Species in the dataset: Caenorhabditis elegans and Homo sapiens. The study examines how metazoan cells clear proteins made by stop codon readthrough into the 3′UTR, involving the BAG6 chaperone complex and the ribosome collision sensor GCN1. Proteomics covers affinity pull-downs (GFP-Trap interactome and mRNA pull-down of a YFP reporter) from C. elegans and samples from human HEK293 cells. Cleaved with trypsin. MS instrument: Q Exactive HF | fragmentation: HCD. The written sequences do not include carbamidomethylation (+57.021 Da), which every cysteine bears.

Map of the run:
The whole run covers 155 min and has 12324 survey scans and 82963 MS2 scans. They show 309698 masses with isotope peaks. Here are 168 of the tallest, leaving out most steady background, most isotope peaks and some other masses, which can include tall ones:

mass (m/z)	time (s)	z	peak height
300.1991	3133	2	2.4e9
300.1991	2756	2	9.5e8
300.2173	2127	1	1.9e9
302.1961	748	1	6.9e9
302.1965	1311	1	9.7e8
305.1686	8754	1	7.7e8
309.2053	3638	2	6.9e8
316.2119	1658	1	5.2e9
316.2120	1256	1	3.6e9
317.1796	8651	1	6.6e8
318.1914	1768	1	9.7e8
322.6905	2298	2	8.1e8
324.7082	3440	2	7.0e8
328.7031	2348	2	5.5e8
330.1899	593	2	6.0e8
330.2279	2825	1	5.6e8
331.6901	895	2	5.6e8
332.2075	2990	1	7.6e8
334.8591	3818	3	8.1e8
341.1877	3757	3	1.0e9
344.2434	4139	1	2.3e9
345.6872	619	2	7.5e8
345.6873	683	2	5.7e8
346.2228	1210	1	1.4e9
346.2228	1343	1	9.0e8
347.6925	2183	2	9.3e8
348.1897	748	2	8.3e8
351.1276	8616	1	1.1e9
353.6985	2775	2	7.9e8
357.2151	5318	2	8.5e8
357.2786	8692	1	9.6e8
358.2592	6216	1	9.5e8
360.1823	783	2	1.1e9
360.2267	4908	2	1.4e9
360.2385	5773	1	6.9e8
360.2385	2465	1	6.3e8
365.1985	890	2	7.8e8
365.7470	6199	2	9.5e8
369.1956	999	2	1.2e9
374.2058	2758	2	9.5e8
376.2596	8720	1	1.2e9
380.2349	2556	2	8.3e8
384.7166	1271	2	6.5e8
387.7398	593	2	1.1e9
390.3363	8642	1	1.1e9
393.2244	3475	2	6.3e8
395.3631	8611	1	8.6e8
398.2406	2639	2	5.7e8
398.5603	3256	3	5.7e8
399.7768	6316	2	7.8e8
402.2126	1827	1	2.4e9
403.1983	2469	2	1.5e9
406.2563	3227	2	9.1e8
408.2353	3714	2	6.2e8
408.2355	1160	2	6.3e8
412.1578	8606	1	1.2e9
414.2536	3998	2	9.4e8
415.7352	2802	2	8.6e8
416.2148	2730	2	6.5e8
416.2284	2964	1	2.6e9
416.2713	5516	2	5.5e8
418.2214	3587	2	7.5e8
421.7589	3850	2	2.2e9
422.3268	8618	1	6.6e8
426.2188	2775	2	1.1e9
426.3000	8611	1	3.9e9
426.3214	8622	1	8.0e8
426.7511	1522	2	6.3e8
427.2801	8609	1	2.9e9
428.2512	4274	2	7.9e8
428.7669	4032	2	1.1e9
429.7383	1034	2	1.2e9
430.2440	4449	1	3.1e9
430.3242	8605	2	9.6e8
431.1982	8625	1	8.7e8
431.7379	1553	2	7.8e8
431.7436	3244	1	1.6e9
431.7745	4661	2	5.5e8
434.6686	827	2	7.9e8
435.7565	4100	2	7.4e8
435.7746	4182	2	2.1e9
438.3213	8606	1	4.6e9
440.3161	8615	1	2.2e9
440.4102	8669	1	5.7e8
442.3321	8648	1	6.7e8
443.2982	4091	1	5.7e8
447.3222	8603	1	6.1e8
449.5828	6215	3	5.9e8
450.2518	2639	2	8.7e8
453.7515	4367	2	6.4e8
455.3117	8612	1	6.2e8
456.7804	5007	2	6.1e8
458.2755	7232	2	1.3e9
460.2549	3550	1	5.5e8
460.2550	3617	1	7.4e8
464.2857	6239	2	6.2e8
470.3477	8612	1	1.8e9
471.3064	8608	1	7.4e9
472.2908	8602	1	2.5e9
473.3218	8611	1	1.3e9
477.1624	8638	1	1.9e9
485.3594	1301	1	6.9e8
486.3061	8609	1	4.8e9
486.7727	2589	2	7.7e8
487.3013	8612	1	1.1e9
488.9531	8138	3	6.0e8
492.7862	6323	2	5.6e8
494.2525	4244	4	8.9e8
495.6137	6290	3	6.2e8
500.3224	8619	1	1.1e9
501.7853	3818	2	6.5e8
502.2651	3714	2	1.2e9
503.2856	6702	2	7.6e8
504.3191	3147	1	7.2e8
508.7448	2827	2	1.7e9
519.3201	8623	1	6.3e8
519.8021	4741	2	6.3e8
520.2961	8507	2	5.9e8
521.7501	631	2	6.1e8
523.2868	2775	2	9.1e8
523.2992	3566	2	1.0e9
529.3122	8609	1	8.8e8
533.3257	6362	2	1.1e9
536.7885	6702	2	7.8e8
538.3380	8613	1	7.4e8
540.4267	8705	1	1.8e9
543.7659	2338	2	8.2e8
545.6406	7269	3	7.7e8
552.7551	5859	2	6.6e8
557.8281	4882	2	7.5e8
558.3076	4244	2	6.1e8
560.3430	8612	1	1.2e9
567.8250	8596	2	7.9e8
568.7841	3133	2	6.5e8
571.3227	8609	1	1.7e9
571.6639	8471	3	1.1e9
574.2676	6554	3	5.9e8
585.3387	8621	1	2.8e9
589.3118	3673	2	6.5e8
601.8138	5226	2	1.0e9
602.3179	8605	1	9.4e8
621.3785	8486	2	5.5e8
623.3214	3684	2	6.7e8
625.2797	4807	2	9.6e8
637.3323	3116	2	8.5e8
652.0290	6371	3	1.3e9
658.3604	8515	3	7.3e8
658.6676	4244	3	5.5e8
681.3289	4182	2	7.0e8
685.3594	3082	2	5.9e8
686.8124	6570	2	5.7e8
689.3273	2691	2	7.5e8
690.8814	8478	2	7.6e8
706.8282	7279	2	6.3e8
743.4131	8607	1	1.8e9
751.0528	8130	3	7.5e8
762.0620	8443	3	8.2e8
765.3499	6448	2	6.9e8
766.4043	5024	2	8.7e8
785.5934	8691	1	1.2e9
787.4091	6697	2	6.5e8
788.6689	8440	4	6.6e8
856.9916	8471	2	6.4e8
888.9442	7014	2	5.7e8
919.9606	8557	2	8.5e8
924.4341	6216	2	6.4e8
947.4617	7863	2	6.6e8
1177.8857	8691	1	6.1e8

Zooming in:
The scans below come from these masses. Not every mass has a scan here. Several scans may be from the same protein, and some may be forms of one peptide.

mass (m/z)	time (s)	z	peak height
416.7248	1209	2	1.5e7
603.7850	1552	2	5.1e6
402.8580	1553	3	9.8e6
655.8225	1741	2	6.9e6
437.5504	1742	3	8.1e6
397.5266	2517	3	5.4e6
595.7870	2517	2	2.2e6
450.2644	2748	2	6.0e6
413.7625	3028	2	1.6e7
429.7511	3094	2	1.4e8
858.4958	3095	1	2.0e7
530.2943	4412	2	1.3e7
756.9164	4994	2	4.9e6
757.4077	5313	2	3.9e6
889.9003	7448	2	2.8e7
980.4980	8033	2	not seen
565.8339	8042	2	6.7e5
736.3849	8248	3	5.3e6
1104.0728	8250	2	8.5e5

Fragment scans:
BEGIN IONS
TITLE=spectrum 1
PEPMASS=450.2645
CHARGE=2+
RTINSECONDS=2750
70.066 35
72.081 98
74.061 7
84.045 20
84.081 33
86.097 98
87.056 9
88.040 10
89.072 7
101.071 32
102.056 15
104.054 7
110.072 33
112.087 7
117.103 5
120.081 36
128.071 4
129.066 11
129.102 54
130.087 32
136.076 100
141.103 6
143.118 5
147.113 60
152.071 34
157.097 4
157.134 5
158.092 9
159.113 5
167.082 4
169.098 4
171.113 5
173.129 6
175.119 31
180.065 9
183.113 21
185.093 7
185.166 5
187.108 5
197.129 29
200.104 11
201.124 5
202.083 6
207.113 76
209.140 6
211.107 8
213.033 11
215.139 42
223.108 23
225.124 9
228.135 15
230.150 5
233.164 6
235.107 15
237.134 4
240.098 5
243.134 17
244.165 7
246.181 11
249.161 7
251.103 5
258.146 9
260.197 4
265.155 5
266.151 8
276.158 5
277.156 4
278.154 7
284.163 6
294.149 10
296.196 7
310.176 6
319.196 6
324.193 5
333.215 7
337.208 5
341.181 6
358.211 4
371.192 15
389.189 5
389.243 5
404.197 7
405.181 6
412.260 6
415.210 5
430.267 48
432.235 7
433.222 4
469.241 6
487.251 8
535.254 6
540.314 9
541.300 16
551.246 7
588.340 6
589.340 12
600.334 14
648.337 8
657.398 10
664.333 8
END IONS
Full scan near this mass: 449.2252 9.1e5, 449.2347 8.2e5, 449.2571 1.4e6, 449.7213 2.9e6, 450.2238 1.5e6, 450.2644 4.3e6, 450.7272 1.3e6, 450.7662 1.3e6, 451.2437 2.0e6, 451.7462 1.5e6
Assignments:
147.113,y1
246.181,y2
333.215,y3
430.267,y4
657.398,y6
243.134,b2
129.102,y1-H2O
130.087,y1-NH3
412.260,y4-H2O
540.314,y5-H2O
541.300,y5-NH3
225.124,b2-H2O
324.193,b3-H2O
102.056,a1
215.139,a2
266.151,internal PSV-H2O
284.163,internal PSV
70.066,immonium P
72.081,immonium V
84.045,immonium E-H2O
84.081,immonium K-NH3
86.097,immonium L/I
101.071,immonium Q
Possible peptides:
1. ELVQPSVK [likely]

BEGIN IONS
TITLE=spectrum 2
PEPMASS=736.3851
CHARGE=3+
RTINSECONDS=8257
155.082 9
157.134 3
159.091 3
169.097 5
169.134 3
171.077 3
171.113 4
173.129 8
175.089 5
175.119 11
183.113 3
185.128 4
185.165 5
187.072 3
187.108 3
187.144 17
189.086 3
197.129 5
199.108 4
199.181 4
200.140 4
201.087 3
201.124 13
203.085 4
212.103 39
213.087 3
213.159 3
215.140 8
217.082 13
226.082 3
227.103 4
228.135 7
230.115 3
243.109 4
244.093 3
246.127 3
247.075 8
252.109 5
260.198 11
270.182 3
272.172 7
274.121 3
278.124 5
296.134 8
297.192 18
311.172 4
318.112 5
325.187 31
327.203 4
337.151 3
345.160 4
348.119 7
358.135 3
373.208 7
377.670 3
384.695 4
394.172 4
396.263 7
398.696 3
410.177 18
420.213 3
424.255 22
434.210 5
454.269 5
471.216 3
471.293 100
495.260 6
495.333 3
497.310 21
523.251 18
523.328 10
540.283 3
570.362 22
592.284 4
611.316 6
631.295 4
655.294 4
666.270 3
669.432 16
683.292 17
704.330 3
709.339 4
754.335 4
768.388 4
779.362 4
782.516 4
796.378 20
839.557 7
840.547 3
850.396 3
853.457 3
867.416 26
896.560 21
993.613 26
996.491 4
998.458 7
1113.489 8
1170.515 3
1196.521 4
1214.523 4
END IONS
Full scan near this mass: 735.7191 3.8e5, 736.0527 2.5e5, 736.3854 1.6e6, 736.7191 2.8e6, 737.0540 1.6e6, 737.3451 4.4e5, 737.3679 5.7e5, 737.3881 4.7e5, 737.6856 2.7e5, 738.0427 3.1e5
Assignments:
260.198,y2
471.293,y4
570.362,y5
669.432,y6
782.516,y7
896.560,y9
993.613,y10
497.310,y10 2+
296.134,b3
410.177,b4
683.292,b6
796.378,b7
398.696,b7 2+
867.416,b8
434.210,b8 2+
998.458,b9
1113.489,b10
1214.523,b11
454.269,y4-NH3
278.124,b3-H2O
666.270,b6-NH3
850.396,b8-NH3
1196.521,b11-H2O
768.388,a7
155.082,internal PG
157.134,internal LA-CO
169.134,internal VP-CO
171.113,internal GL
175.089,internal AM-CO
185.128,internal LA
185.165,internal LV-CO
189.086,internal DT-CO
197.129,internal VP
199.108,internal TP
200.140,internal NI-CO
203.085,internal AM
212.103,internal PN
213.159,internal LV
217.082,internal DT
228.135,internal NI
246.127,internal IC-CO
247.075,internal MD
252.109,internal HN
270.182,internal GLV
274.121,internal IC
311.172,internal VPN
318.112,internal AMD
325.187,internal PNI
327.203,internal GGLV
345.160,internal CLA
424.255,internal VPNI
523.328,internal PGGLVV
Possible peptides:
1. ASHNICLAMDTPGGLVVPNIK [confident]

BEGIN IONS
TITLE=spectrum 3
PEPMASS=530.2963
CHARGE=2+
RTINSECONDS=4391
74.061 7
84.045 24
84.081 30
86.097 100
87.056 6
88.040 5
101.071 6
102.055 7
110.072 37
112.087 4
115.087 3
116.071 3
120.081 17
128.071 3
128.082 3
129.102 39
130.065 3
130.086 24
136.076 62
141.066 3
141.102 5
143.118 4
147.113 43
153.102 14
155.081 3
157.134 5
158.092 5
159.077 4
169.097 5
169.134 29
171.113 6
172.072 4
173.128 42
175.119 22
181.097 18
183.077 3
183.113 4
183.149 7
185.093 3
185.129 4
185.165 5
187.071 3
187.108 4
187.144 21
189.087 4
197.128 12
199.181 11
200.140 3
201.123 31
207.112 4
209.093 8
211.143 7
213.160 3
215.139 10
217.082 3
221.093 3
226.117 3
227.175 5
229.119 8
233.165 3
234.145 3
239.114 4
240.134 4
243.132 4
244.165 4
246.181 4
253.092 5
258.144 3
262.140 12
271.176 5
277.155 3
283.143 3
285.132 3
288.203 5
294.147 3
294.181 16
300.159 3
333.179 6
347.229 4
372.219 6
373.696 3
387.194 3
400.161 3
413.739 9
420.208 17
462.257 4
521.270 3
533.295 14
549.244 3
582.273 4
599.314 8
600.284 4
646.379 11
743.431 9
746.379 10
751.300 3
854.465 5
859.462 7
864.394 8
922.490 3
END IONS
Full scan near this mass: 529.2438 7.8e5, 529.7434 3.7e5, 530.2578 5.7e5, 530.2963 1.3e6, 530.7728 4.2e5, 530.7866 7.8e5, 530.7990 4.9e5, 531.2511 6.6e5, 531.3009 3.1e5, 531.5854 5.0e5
Assignments:
147.113,y1
347.229,y3
462.257,y4
599.314,y5
300.159,y5 2+
746.379,y6
373.696,y6 2+
859.462,y7
201.123,b2
129.102,y1-H2O
130.086,y1-NH3
183.113,b2-H2O
173.128,a2
400.161,internal FHD
84.081,immonium K-NH3
86.097,immonium L/I
88.040,immonium D
110.072,immonium H
120.081,immonium F
Possible peptides:
1. SLIFHDSIK [confident]

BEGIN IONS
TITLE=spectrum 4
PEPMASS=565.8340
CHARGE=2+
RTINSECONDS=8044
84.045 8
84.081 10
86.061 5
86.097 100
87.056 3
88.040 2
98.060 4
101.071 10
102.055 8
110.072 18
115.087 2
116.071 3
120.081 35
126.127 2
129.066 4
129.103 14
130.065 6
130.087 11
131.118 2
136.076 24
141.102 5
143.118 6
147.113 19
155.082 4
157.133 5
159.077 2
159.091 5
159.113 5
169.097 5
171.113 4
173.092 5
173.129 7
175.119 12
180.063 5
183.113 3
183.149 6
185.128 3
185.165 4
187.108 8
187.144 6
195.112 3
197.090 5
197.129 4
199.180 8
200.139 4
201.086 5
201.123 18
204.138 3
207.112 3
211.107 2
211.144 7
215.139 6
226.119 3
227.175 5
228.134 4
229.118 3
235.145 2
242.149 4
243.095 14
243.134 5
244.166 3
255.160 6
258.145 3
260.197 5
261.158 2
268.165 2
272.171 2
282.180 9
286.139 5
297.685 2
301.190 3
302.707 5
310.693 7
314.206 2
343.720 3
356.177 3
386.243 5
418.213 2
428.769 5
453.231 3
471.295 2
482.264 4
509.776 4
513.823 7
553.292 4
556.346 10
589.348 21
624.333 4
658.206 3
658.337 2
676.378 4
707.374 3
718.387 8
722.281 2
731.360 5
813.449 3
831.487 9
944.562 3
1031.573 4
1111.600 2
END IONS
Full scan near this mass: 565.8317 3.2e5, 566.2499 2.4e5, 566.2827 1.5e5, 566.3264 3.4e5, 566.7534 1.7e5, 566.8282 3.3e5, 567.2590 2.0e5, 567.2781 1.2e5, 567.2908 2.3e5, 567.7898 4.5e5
Assignments:
175.119,y1
589.348,y5
718.387,y6
831.487,y7
944.562,y8
1031.573,y9
187.108,b2
813.449,y7-H2O
169.097,b2-H2O
282.180,b3-H2O
159.113,a2
268.165,internal PGI
314.206,internal SIL
84.045,immonium E-H2O
86.097,immonium L/I
102.055,immonium E
120.081,immonium F
Possible peptides:
1. VSILEPGIFR [confident]

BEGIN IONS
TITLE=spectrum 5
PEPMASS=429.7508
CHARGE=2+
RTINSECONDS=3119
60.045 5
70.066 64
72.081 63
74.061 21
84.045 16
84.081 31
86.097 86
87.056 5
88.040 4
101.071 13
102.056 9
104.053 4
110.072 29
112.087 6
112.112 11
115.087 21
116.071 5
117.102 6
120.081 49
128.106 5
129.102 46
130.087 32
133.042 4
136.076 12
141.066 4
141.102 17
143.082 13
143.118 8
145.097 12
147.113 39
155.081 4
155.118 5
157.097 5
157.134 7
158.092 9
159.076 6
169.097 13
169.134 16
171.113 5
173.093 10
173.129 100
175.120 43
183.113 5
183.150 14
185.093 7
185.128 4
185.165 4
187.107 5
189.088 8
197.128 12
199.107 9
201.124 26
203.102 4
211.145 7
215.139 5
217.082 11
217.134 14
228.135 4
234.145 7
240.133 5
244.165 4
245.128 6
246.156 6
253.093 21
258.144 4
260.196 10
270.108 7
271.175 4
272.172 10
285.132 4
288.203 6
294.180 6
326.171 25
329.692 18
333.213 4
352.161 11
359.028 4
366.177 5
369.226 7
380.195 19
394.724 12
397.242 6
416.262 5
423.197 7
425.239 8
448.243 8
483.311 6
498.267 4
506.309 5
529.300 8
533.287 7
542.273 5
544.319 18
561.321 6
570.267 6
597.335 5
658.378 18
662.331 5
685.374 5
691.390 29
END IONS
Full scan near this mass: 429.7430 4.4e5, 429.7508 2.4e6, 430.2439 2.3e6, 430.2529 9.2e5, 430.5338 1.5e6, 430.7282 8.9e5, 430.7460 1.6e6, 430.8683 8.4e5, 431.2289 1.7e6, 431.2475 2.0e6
Assignments:
147.113,y1
234.145,y2
333.213,y3
448.243,y4
561.321,y5
658.378,y6
329.692,y6 2+
201.124,b2
129.102,y1-H2O
130.087,y1-NH3
183.113,b2-H2O
74.061,a1
173.129,a2
326.171,internal PLD
425.239,internal VPLD
60.045,immonium S
70.066,immonium P
72.081,immonium V
84.081,immonium K-NH3
86.097,immonium L/I
88.040,immonium D
Possible peptides:
1. TVPLDVSK [confident]

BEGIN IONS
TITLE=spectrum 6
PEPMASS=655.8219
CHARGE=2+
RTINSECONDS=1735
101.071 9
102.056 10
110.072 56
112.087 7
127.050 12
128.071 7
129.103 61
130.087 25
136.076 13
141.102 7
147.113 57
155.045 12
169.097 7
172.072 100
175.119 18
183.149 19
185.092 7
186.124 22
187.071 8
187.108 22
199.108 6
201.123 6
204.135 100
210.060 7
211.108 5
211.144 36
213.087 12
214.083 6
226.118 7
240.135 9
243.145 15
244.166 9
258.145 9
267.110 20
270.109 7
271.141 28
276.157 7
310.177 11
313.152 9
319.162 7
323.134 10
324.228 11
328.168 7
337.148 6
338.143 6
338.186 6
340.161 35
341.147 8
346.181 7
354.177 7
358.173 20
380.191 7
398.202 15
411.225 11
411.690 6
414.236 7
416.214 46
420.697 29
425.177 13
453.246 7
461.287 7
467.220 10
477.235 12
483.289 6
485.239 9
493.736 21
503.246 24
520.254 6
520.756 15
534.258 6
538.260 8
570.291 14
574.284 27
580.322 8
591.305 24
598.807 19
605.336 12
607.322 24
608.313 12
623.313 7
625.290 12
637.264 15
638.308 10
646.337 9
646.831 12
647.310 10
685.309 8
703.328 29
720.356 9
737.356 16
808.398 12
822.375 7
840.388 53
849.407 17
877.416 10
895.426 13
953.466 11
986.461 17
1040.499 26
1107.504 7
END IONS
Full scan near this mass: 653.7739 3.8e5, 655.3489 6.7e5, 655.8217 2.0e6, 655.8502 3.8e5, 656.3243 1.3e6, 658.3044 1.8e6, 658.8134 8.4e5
Assignments:
147.113,y1
204.135,y2
319.162,y3
416.214,y4
503.246,y5
574.284,y6
703.328,y7
840.388,y8
420.697,y8 2+
953.466,y9
477.235,y9 2+
1040.499,y10
520.756,y10 2+
570.291,y11 2+
172.072,b2
271.141,b3
358.173,b4
608.313,b6
737.356,b7
808.398,b8
895.426,b9
1107.504,b11
129.103,y1-H2O
130.087,y1-NH3
186.124,y2-H2O
187.108,y2-NH3
398.202,y4-H2O
485.239,y5-H2O
685.309,y7-H2O
822.375,y8-H2O
411.690,y8-H2O 2+
155.045,b2-NH3
340.161,b4-H2O
341.147,b4-NH3
453.246,b5-H2O
877.416,b9-H2O
243.145,a3
580.322,a6
647.310,parent-NH3 2+
185.092,internal SP
201.123,internal SI
213.087,internal PD
267.110,internal HE
270.109,internal PDG
380.191,internal IHE
414.236,internal NVSI
425.177,internal HEAS
102.056,immonium E
110.072,immonium H
Possible peptides:
1. GNVSIHEASPDGK [confident]

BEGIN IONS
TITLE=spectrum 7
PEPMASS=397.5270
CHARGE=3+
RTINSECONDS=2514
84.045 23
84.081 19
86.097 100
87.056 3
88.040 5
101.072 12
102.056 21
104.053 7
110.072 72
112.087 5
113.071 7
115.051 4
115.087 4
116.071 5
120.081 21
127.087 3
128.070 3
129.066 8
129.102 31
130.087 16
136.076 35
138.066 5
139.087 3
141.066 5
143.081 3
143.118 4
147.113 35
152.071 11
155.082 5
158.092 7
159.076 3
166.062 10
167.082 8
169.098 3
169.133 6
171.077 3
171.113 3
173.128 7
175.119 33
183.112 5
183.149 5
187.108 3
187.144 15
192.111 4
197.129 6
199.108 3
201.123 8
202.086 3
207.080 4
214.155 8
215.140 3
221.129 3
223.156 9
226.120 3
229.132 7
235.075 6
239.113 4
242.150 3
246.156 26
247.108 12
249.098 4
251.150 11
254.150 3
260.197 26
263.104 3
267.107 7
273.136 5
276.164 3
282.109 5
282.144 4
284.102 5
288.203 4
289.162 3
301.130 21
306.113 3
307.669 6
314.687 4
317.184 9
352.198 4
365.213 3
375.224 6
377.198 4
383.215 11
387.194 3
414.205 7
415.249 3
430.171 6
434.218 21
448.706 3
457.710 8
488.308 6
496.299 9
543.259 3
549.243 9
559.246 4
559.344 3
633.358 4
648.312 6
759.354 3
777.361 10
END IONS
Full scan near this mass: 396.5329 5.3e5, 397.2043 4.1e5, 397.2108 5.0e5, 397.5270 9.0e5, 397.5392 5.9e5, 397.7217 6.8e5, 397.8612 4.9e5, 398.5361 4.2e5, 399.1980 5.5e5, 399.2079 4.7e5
Assignments:
175.119,y1
246.156,y2
377.198,y3
434.218,y4
549.243,y5
648.312,y6
777.361,y7
457.710,y8 2+
543.259,b4
158.092,y1-NH3
229.132,y2-NH3
759.354,y7-H2O
448.706,y8-H2O 2+
430.171,internal YHE
84.045,immonium E-H2O
86.097,immonium L/I
88.040,immonium D
102.056,immonium E
104.053,immonium M
110.072,immonium H
112.087,immonium R-NH3
136.076,immonium Y
Possible peptides:
1. LYHEVDGMAR [confident]

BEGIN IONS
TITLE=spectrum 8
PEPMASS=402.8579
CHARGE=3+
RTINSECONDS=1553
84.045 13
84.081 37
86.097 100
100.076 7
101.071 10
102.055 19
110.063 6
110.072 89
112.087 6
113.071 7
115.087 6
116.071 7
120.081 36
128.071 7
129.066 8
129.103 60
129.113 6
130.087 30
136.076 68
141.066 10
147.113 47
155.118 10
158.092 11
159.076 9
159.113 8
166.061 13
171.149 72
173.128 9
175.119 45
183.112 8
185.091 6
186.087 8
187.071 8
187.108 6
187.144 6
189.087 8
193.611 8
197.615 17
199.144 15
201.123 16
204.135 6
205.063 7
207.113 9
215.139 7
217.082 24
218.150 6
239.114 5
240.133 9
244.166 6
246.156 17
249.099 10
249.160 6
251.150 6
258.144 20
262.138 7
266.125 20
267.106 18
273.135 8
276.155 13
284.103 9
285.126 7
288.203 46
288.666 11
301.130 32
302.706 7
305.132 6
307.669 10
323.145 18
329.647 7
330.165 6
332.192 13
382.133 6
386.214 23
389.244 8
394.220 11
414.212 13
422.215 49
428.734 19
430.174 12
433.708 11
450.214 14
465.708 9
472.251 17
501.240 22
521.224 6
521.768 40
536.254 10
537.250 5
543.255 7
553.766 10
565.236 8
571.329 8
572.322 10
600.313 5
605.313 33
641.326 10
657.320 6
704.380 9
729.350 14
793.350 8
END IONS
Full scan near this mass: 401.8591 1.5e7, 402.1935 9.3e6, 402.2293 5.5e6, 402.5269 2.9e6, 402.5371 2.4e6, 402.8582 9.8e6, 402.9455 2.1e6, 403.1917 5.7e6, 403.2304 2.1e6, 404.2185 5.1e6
Compared with scan 7, this peptide measures about 15.99 Da heavier. Recurring here: scan 7's b4, y1 and y2. Shifted by that mass, divided by the ion's charge: scan 7's y4 to 450.214, y5 to 565.236, y7 to 793.350, y8 2+ to 465.708.
Assignments:
175.119,y1
246.156,y2
450.214,y4
565.236,y5
793.350,y7
465.708,y8 2+
414.212,b3
543.255,b4
158.092,y1-NH3
501.240,y5-CH4SO
600.313,y6-CH4SO
729.350,y7-CH4SO
433.708,y8-CH4SO 2+
249.160,a2
386.214,a3
430.174,internal YHE
84.045,immonium E-H2O
86.097,immonium L/I
102.055,immonium E
110.072,immonium H
112.087,immonium R-NH3
129.113,immonium R
136.076,immonium Y
Possible peptides:
1. LYHEVDGM[Oxidation]AR [confident]

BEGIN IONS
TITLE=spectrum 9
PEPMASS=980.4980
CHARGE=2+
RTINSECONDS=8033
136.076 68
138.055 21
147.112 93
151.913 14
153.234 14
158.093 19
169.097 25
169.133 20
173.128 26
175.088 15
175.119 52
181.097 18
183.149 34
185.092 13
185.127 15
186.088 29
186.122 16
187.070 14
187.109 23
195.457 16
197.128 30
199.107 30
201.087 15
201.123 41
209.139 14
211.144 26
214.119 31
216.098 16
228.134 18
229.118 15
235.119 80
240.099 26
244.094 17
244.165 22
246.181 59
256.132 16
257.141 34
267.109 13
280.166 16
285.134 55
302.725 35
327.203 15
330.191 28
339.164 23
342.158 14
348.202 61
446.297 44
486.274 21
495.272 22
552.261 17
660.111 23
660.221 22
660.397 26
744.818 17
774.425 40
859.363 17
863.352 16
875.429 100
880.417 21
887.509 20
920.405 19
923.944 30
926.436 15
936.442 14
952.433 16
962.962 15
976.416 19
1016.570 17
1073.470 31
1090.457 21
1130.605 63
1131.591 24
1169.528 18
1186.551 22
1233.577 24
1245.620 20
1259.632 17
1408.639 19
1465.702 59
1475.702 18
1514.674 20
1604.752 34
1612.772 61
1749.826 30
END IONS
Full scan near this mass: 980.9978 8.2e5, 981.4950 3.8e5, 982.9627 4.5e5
Assignments:
147.112,y1
246.181,y2
446.297,y4
660.397,y6
774.425,y7
887.509,y8
1016.570,y9
1131.591,y10
1245.620,y11
1465.702,y13
1612.772,y14
1749.826,y15
875.429,y15 2+
923.944,y16 2+
211.144,b2
348.202,b3
495.272,b4
1073.470,b9
1186.551,b10
1514.674,b13
330.191,b3-H2O
1169.528,b10-NH3
183.149,a2
173.128,internal SL-CO
186.122,internal NV-CO
201.123,internal SL
214.119,internal NV
228.134,internal IN
235.119,internal PH
257.141,internal HF-CO
285.134,internal HF
327.203,internal INV
342.158,internal HFG
136.076,immonium Y
Possible peptides:
1. IPHFGYNDEINVDSLVK [confident]

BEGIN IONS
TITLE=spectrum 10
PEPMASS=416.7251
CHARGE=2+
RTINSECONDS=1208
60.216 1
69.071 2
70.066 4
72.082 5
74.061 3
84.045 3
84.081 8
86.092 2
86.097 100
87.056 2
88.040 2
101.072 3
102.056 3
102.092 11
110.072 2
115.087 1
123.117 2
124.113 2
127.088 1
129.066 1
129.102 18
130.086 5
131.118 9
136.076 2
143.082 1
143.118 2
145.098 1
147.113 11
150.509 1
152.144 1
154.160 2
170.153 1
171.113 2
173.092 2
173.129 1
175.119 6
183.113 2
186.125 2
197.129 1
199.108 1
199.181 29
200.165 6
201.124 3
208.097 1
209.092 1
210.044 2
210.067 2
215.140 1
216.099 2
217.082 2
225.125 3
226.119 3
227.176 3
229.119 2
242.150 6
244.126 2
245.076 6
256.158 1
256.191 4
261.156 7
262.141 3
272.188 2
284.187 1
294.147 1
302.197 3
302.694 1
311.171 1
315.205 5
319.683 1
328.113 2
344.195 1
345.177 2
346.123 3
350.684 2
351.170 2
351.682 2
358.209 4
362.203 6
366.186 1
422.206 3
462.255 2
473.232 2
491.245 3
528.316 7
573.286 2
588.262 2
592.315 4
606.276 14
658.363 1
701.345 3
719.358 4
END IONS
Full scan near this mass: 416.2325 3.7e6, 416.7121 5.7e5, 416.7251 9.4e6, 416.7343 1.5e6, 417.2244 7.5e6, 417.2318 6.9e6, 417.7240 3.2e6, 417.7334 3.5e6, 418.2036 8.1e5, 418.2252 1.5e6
Assignments:
147.113,y1
261.156,y2
362.203,y3
491.245,y4
606.276,y5
719.358,y6
227.176,b2
129.102,y1-H2O
130.086,y1-NH3
244.126,y2-NH3
344.195,y3-H2O
345.177,y3-NH3
473.232,y4-H2O
588.262,y5-H2O
701.345,y6-H2O
199.181,a2
201.124,internal ID-CO
216.099,internal TN
217.082,internal DE-CO
229.119,internal ID
245.076,internal DE
328.113,internal DET-H2O
346.123,internal DET
74.061,immonium T
84.045,immonium E-H2O
84.081,immonium K-NH3
86.097,immonium L/I
87.056,immonium N
88.040,immonium D
102.056,immonium E
Possible peptides:
1. LIDETNK [confident]

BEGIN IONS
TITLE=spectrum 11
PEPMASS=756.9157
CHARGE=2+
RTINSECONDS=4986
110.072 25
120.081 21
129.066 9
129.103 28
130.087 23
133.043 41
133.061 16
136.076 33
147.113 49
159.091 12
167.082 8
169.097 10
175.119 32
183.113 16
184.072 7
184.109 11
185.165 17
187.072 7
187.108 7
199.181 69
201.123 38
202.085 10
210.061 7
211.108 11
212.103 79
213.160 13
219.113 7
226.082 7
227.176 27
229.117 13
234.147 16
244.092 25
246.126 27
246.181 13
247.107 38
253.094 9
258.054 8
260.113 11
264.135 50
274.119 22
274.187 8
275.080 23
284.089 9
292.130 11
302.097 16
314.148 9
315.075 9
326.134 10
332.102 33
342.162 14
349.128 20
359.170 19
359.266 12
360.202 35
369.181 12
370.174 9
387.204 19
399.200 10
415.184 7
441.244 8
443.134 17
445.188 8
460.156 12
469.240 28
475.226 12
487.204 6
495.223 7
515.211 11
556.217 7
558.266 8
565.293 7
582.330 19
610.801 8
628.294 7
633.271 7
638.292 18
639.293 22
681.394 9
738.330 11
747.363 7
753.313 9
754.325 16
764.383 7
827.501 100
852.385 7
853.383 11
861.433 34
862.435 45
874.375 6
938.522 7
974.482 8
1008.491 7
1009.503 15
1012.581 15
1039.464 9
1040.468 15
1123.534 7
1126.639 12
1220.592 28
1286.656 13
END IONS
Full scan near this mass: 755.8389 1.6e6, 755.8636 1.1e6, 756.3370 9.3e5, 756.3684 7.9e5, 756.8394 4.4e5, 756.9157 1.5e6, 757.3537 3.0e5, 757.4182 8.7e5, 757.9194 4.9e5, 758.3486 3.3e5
Assignments:
147.113,y1
246.181,y2
359.266,y3
827.501,y8
1012.581,y10
1286.656,y12
227.176,b2
387.204,b3
558.266,b5
129.103,y1-H2O
130.087,y1-NH3
199.181,a2
332.102,internal CNG
370.174,internal PASN
445.188,internal ICNG
469.240,internal PASNV
582.330,internal PASNVL
133.043,immonium C(cam)
Possible peptides:
1. LICNGQPASNVLVK [confident]

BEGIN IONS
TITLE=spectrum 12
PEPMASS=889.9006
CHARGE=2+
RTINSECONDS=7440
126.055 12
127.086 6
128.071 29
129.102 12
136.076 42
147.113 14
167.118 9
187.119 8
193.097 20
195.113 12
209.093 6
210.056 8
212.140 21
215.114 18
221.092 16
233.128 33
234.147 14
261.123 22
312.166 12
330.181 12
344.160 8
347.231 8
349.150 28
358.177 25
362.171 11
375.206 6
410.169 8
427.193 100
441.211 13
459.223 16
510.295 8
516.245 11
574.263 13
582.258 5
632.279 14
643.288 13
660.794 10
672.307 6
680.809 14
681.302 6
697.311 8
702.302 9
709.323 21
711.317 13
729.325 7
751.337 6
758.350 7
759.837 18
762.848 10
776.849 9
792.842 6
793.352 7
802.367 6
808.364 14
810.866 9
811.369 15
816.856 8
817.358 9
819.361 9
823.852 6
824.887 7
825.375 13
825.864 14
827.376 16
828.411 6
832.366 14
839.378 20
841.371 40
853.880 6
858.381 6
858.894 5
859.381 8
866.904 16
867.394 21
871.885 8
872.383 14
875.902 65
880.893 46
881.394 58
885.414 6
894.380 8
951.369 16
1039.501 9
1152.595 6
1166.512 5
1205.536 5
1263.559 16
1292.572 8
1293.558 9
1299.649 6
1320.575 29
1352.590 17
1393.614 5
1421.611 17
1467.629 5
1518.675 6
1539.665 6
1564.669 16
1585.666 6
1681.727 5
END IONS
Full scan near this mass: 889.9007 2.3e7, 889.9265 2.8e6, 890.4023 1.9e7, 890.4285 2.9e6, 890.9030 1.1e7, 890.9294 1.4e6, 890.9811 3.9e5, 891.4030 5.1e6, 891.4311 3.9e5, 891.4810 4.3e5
Assignments: -
Possible peptides: no peptide assigned

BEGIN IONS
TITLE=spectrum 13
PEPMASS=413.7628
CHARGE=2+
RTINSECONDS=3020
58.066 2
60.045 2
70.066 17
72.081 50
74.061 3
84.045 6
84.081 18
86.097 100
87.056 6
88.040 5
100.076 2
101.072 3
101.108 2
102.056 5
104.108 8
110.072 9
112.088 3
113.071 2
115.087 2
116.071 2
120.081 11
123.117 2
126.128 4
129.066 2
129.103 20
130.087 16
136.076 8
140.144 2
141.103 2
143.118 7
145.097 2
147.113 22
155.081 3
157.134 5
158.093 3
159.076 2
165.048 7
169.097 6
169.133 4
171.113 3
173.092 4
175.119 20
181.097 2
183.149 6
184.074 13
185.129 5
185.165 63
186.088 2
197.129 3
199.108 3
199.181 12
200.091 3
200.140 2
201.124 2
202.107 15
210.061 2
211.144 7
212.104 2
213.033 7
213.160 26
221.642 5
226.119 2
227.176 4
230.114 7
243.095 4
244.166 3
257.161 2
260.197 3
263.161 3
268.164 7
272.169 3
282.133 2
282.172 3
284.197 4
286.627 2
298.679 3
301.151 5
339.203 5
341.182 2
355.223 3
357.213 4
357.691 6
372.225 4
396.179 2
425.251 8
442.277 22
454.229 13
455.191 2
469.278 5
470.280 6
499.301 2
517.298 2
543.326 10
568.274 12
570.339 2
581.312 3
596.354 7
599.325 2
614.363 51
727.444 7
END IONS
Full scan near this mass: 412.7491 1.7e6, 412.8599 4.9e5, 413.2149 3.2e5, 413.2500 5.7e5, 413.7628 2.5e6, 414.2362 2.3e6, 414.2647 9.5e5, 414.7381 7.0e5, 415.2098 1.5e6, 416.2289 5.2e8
Assignments:
175.119,y1
442.277,y4
221.642,y4 2+
543.326,y5
272.169,y5 2+
614.363,y6
727.444,y7
213.160,b2
284.197,b3
158.093,y1-NH3
257.161,y2-NH3
425.251,y4-NH3
263.161,y5-H2O 2+
596.354,y6-H2O
298.679,y6-H2O 2+
355.223,y7-H2O 2+
185.165,a2
141.103,internal PA-CO
143.118,internal AV-CO
145.097,internal AT-CO
155.081,internal AT-H2O
157.134,internal LA-CO
169.097,internal PA
171.113,internal AV
173.092,internal AT
181.097,internal TP-H2O
185.129,internal LA
199.108,internal TP
268.164,internal PAV
341.182,internal ATPA
70.066,immonium P
72.081,immonium V
74.061,immonium T
86.097,immonium L/I
112.088,immonium R-NH3
Possible peptides:
1. VLATPAVR [confident]

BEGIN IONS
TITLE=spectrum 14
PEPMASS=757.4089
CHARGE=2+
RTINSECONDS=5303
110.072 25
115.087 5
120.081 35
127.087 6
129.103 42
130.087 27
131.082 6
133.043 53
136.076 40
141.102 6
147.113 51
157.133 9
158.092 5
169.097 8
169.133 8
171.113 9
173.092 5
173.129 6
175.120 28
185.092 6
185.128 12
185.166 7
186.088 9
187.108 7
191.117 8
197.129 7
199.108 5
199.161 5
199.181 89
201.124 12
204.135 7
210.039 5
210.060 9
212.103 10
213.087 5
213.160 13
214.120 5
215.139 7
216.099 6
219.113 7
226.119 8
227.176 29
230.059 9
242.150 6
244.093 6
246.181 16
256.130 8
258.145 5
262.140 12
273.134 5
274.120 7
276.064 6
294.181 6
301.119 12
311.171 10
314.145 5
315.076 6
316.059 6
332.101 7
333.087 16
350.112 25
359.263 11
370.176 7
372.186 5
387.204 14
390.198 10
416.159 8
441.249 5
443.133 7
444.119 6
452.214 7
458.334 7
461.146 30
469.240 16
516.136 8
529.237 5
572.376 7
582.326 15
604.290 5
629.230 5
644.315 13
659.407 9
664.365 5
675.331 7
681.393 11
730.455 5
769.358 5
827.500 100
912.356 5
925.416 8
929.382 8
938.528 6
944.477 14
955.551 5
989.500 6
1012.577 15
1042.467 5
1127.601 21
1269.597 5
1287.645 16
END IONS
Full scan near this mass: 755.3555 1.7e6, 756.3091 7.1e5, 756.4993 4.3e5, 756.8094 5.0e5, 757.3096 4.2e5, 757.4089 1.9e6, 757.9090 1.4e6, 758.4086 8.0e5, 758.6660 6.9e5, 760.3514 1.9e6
Compared with scan 11, the neutral mass is about 0.99 Da heavier. Shared peaks include that scan's b2, b3, y1, y2, y3, y8 and y10. Shifted by that mass: scan 11's y12 to 1287.645.
Assignments:
147.113,y1
246.181,y2
359.263,y3
458.334,y4
572.376,y5
659.407,y6
730.455,y7
827.500,y8
955.551,y9
1012.577,y10
1127.601,y11
1287.645,y12
644.315,y12 2+
227.176,b2
387.204,b3
129.103,y1-H2O
130.087,y1-NH3
938.528,y9-NH3
925.416,b9-NH3
199.181,a2
256.130,internal PAS
333.087,internal CN[Deamidated]G
372.186,internal ASNV
461.146,internal CN[Deamidated]GQ
469.240,internal PASNV
582.326,internal PASNVL
133.043,immonium C(cam)
Possible peptides:
1. LICN[Deamidated]GQPASNVLVK [confident]

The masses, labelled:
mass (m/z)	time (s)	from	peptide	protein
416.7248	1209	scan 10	LIDETNK	ifa-1
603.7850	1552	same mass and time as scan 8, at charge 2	LYHEVDGM[Oxidation]AR	dbt-1
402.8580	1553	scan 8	LYHEVDGM[Oxidation]AR	dbt-1
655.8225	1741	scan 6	GNVSIHEASPDGK	ifa-1
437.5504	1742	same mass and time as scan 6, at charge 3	GNVSIHEASPDGK	ifa-1
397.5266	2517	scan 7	LYHEVDGMAR	dbt-1
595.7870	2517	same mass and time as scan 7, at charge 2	LYHEVDGMAR	dbt-1
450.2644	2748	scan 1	ELVQPSVK (uncertain)	Gamma-glutamyltranspeptidase 1 (B5BM47), if the peptide is right
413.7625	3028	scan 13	VLATPAVR	dbt-1
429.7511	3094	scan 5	TVPLDVSK	dhs-20
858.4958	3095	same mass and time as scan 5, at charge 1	TVPLDVSK	dhs-20
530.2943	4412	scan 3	SLIFHDSIK	Gamma-glutamyltranspeptidase 1 (B5BM47)
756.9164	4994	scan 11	LICNGQPASNVLVK	ttr-26
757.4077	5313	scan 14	LICN[Deamidated]GQPASNVLVK	ttr-26
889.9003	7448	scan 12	not assigned	-
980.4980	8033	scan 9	IPHFGYNDEINVDSLVK	dbt-1
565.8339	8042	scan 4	VSILEPGIFR	dhs-20
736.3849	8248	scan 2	ASHNICLAMDTPGGLVVPNIK	dbt-1
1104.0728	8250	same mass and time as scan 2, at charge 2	ASHNICLAMDTPGGLVVPNIK	dbt-1

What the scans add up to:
- Scans 2, 7, 8, 9 and 13: 4 peptides of Lipoamide acyltransferase component of branched-chain alpha-keto acid dehydrogenase complex, mitochondrial (dbt-1, Q23571). These scans cover residues 87-96, 145-152, 239-255 and 306-326 of its 448 residues.
- Scans 4 and 5: 2 peptides of Retinol dehydrogenase 7 (dhs-20, Q20012). These scans cover residues 92-99 and 215-224 of its 342 residues.
- Scans 6 and 10: 2 peptides of Intermediate filament protein ifa-1 (ifa-1, P90901). These scans cover residues 129-135 and 465-477 of its 575 residues.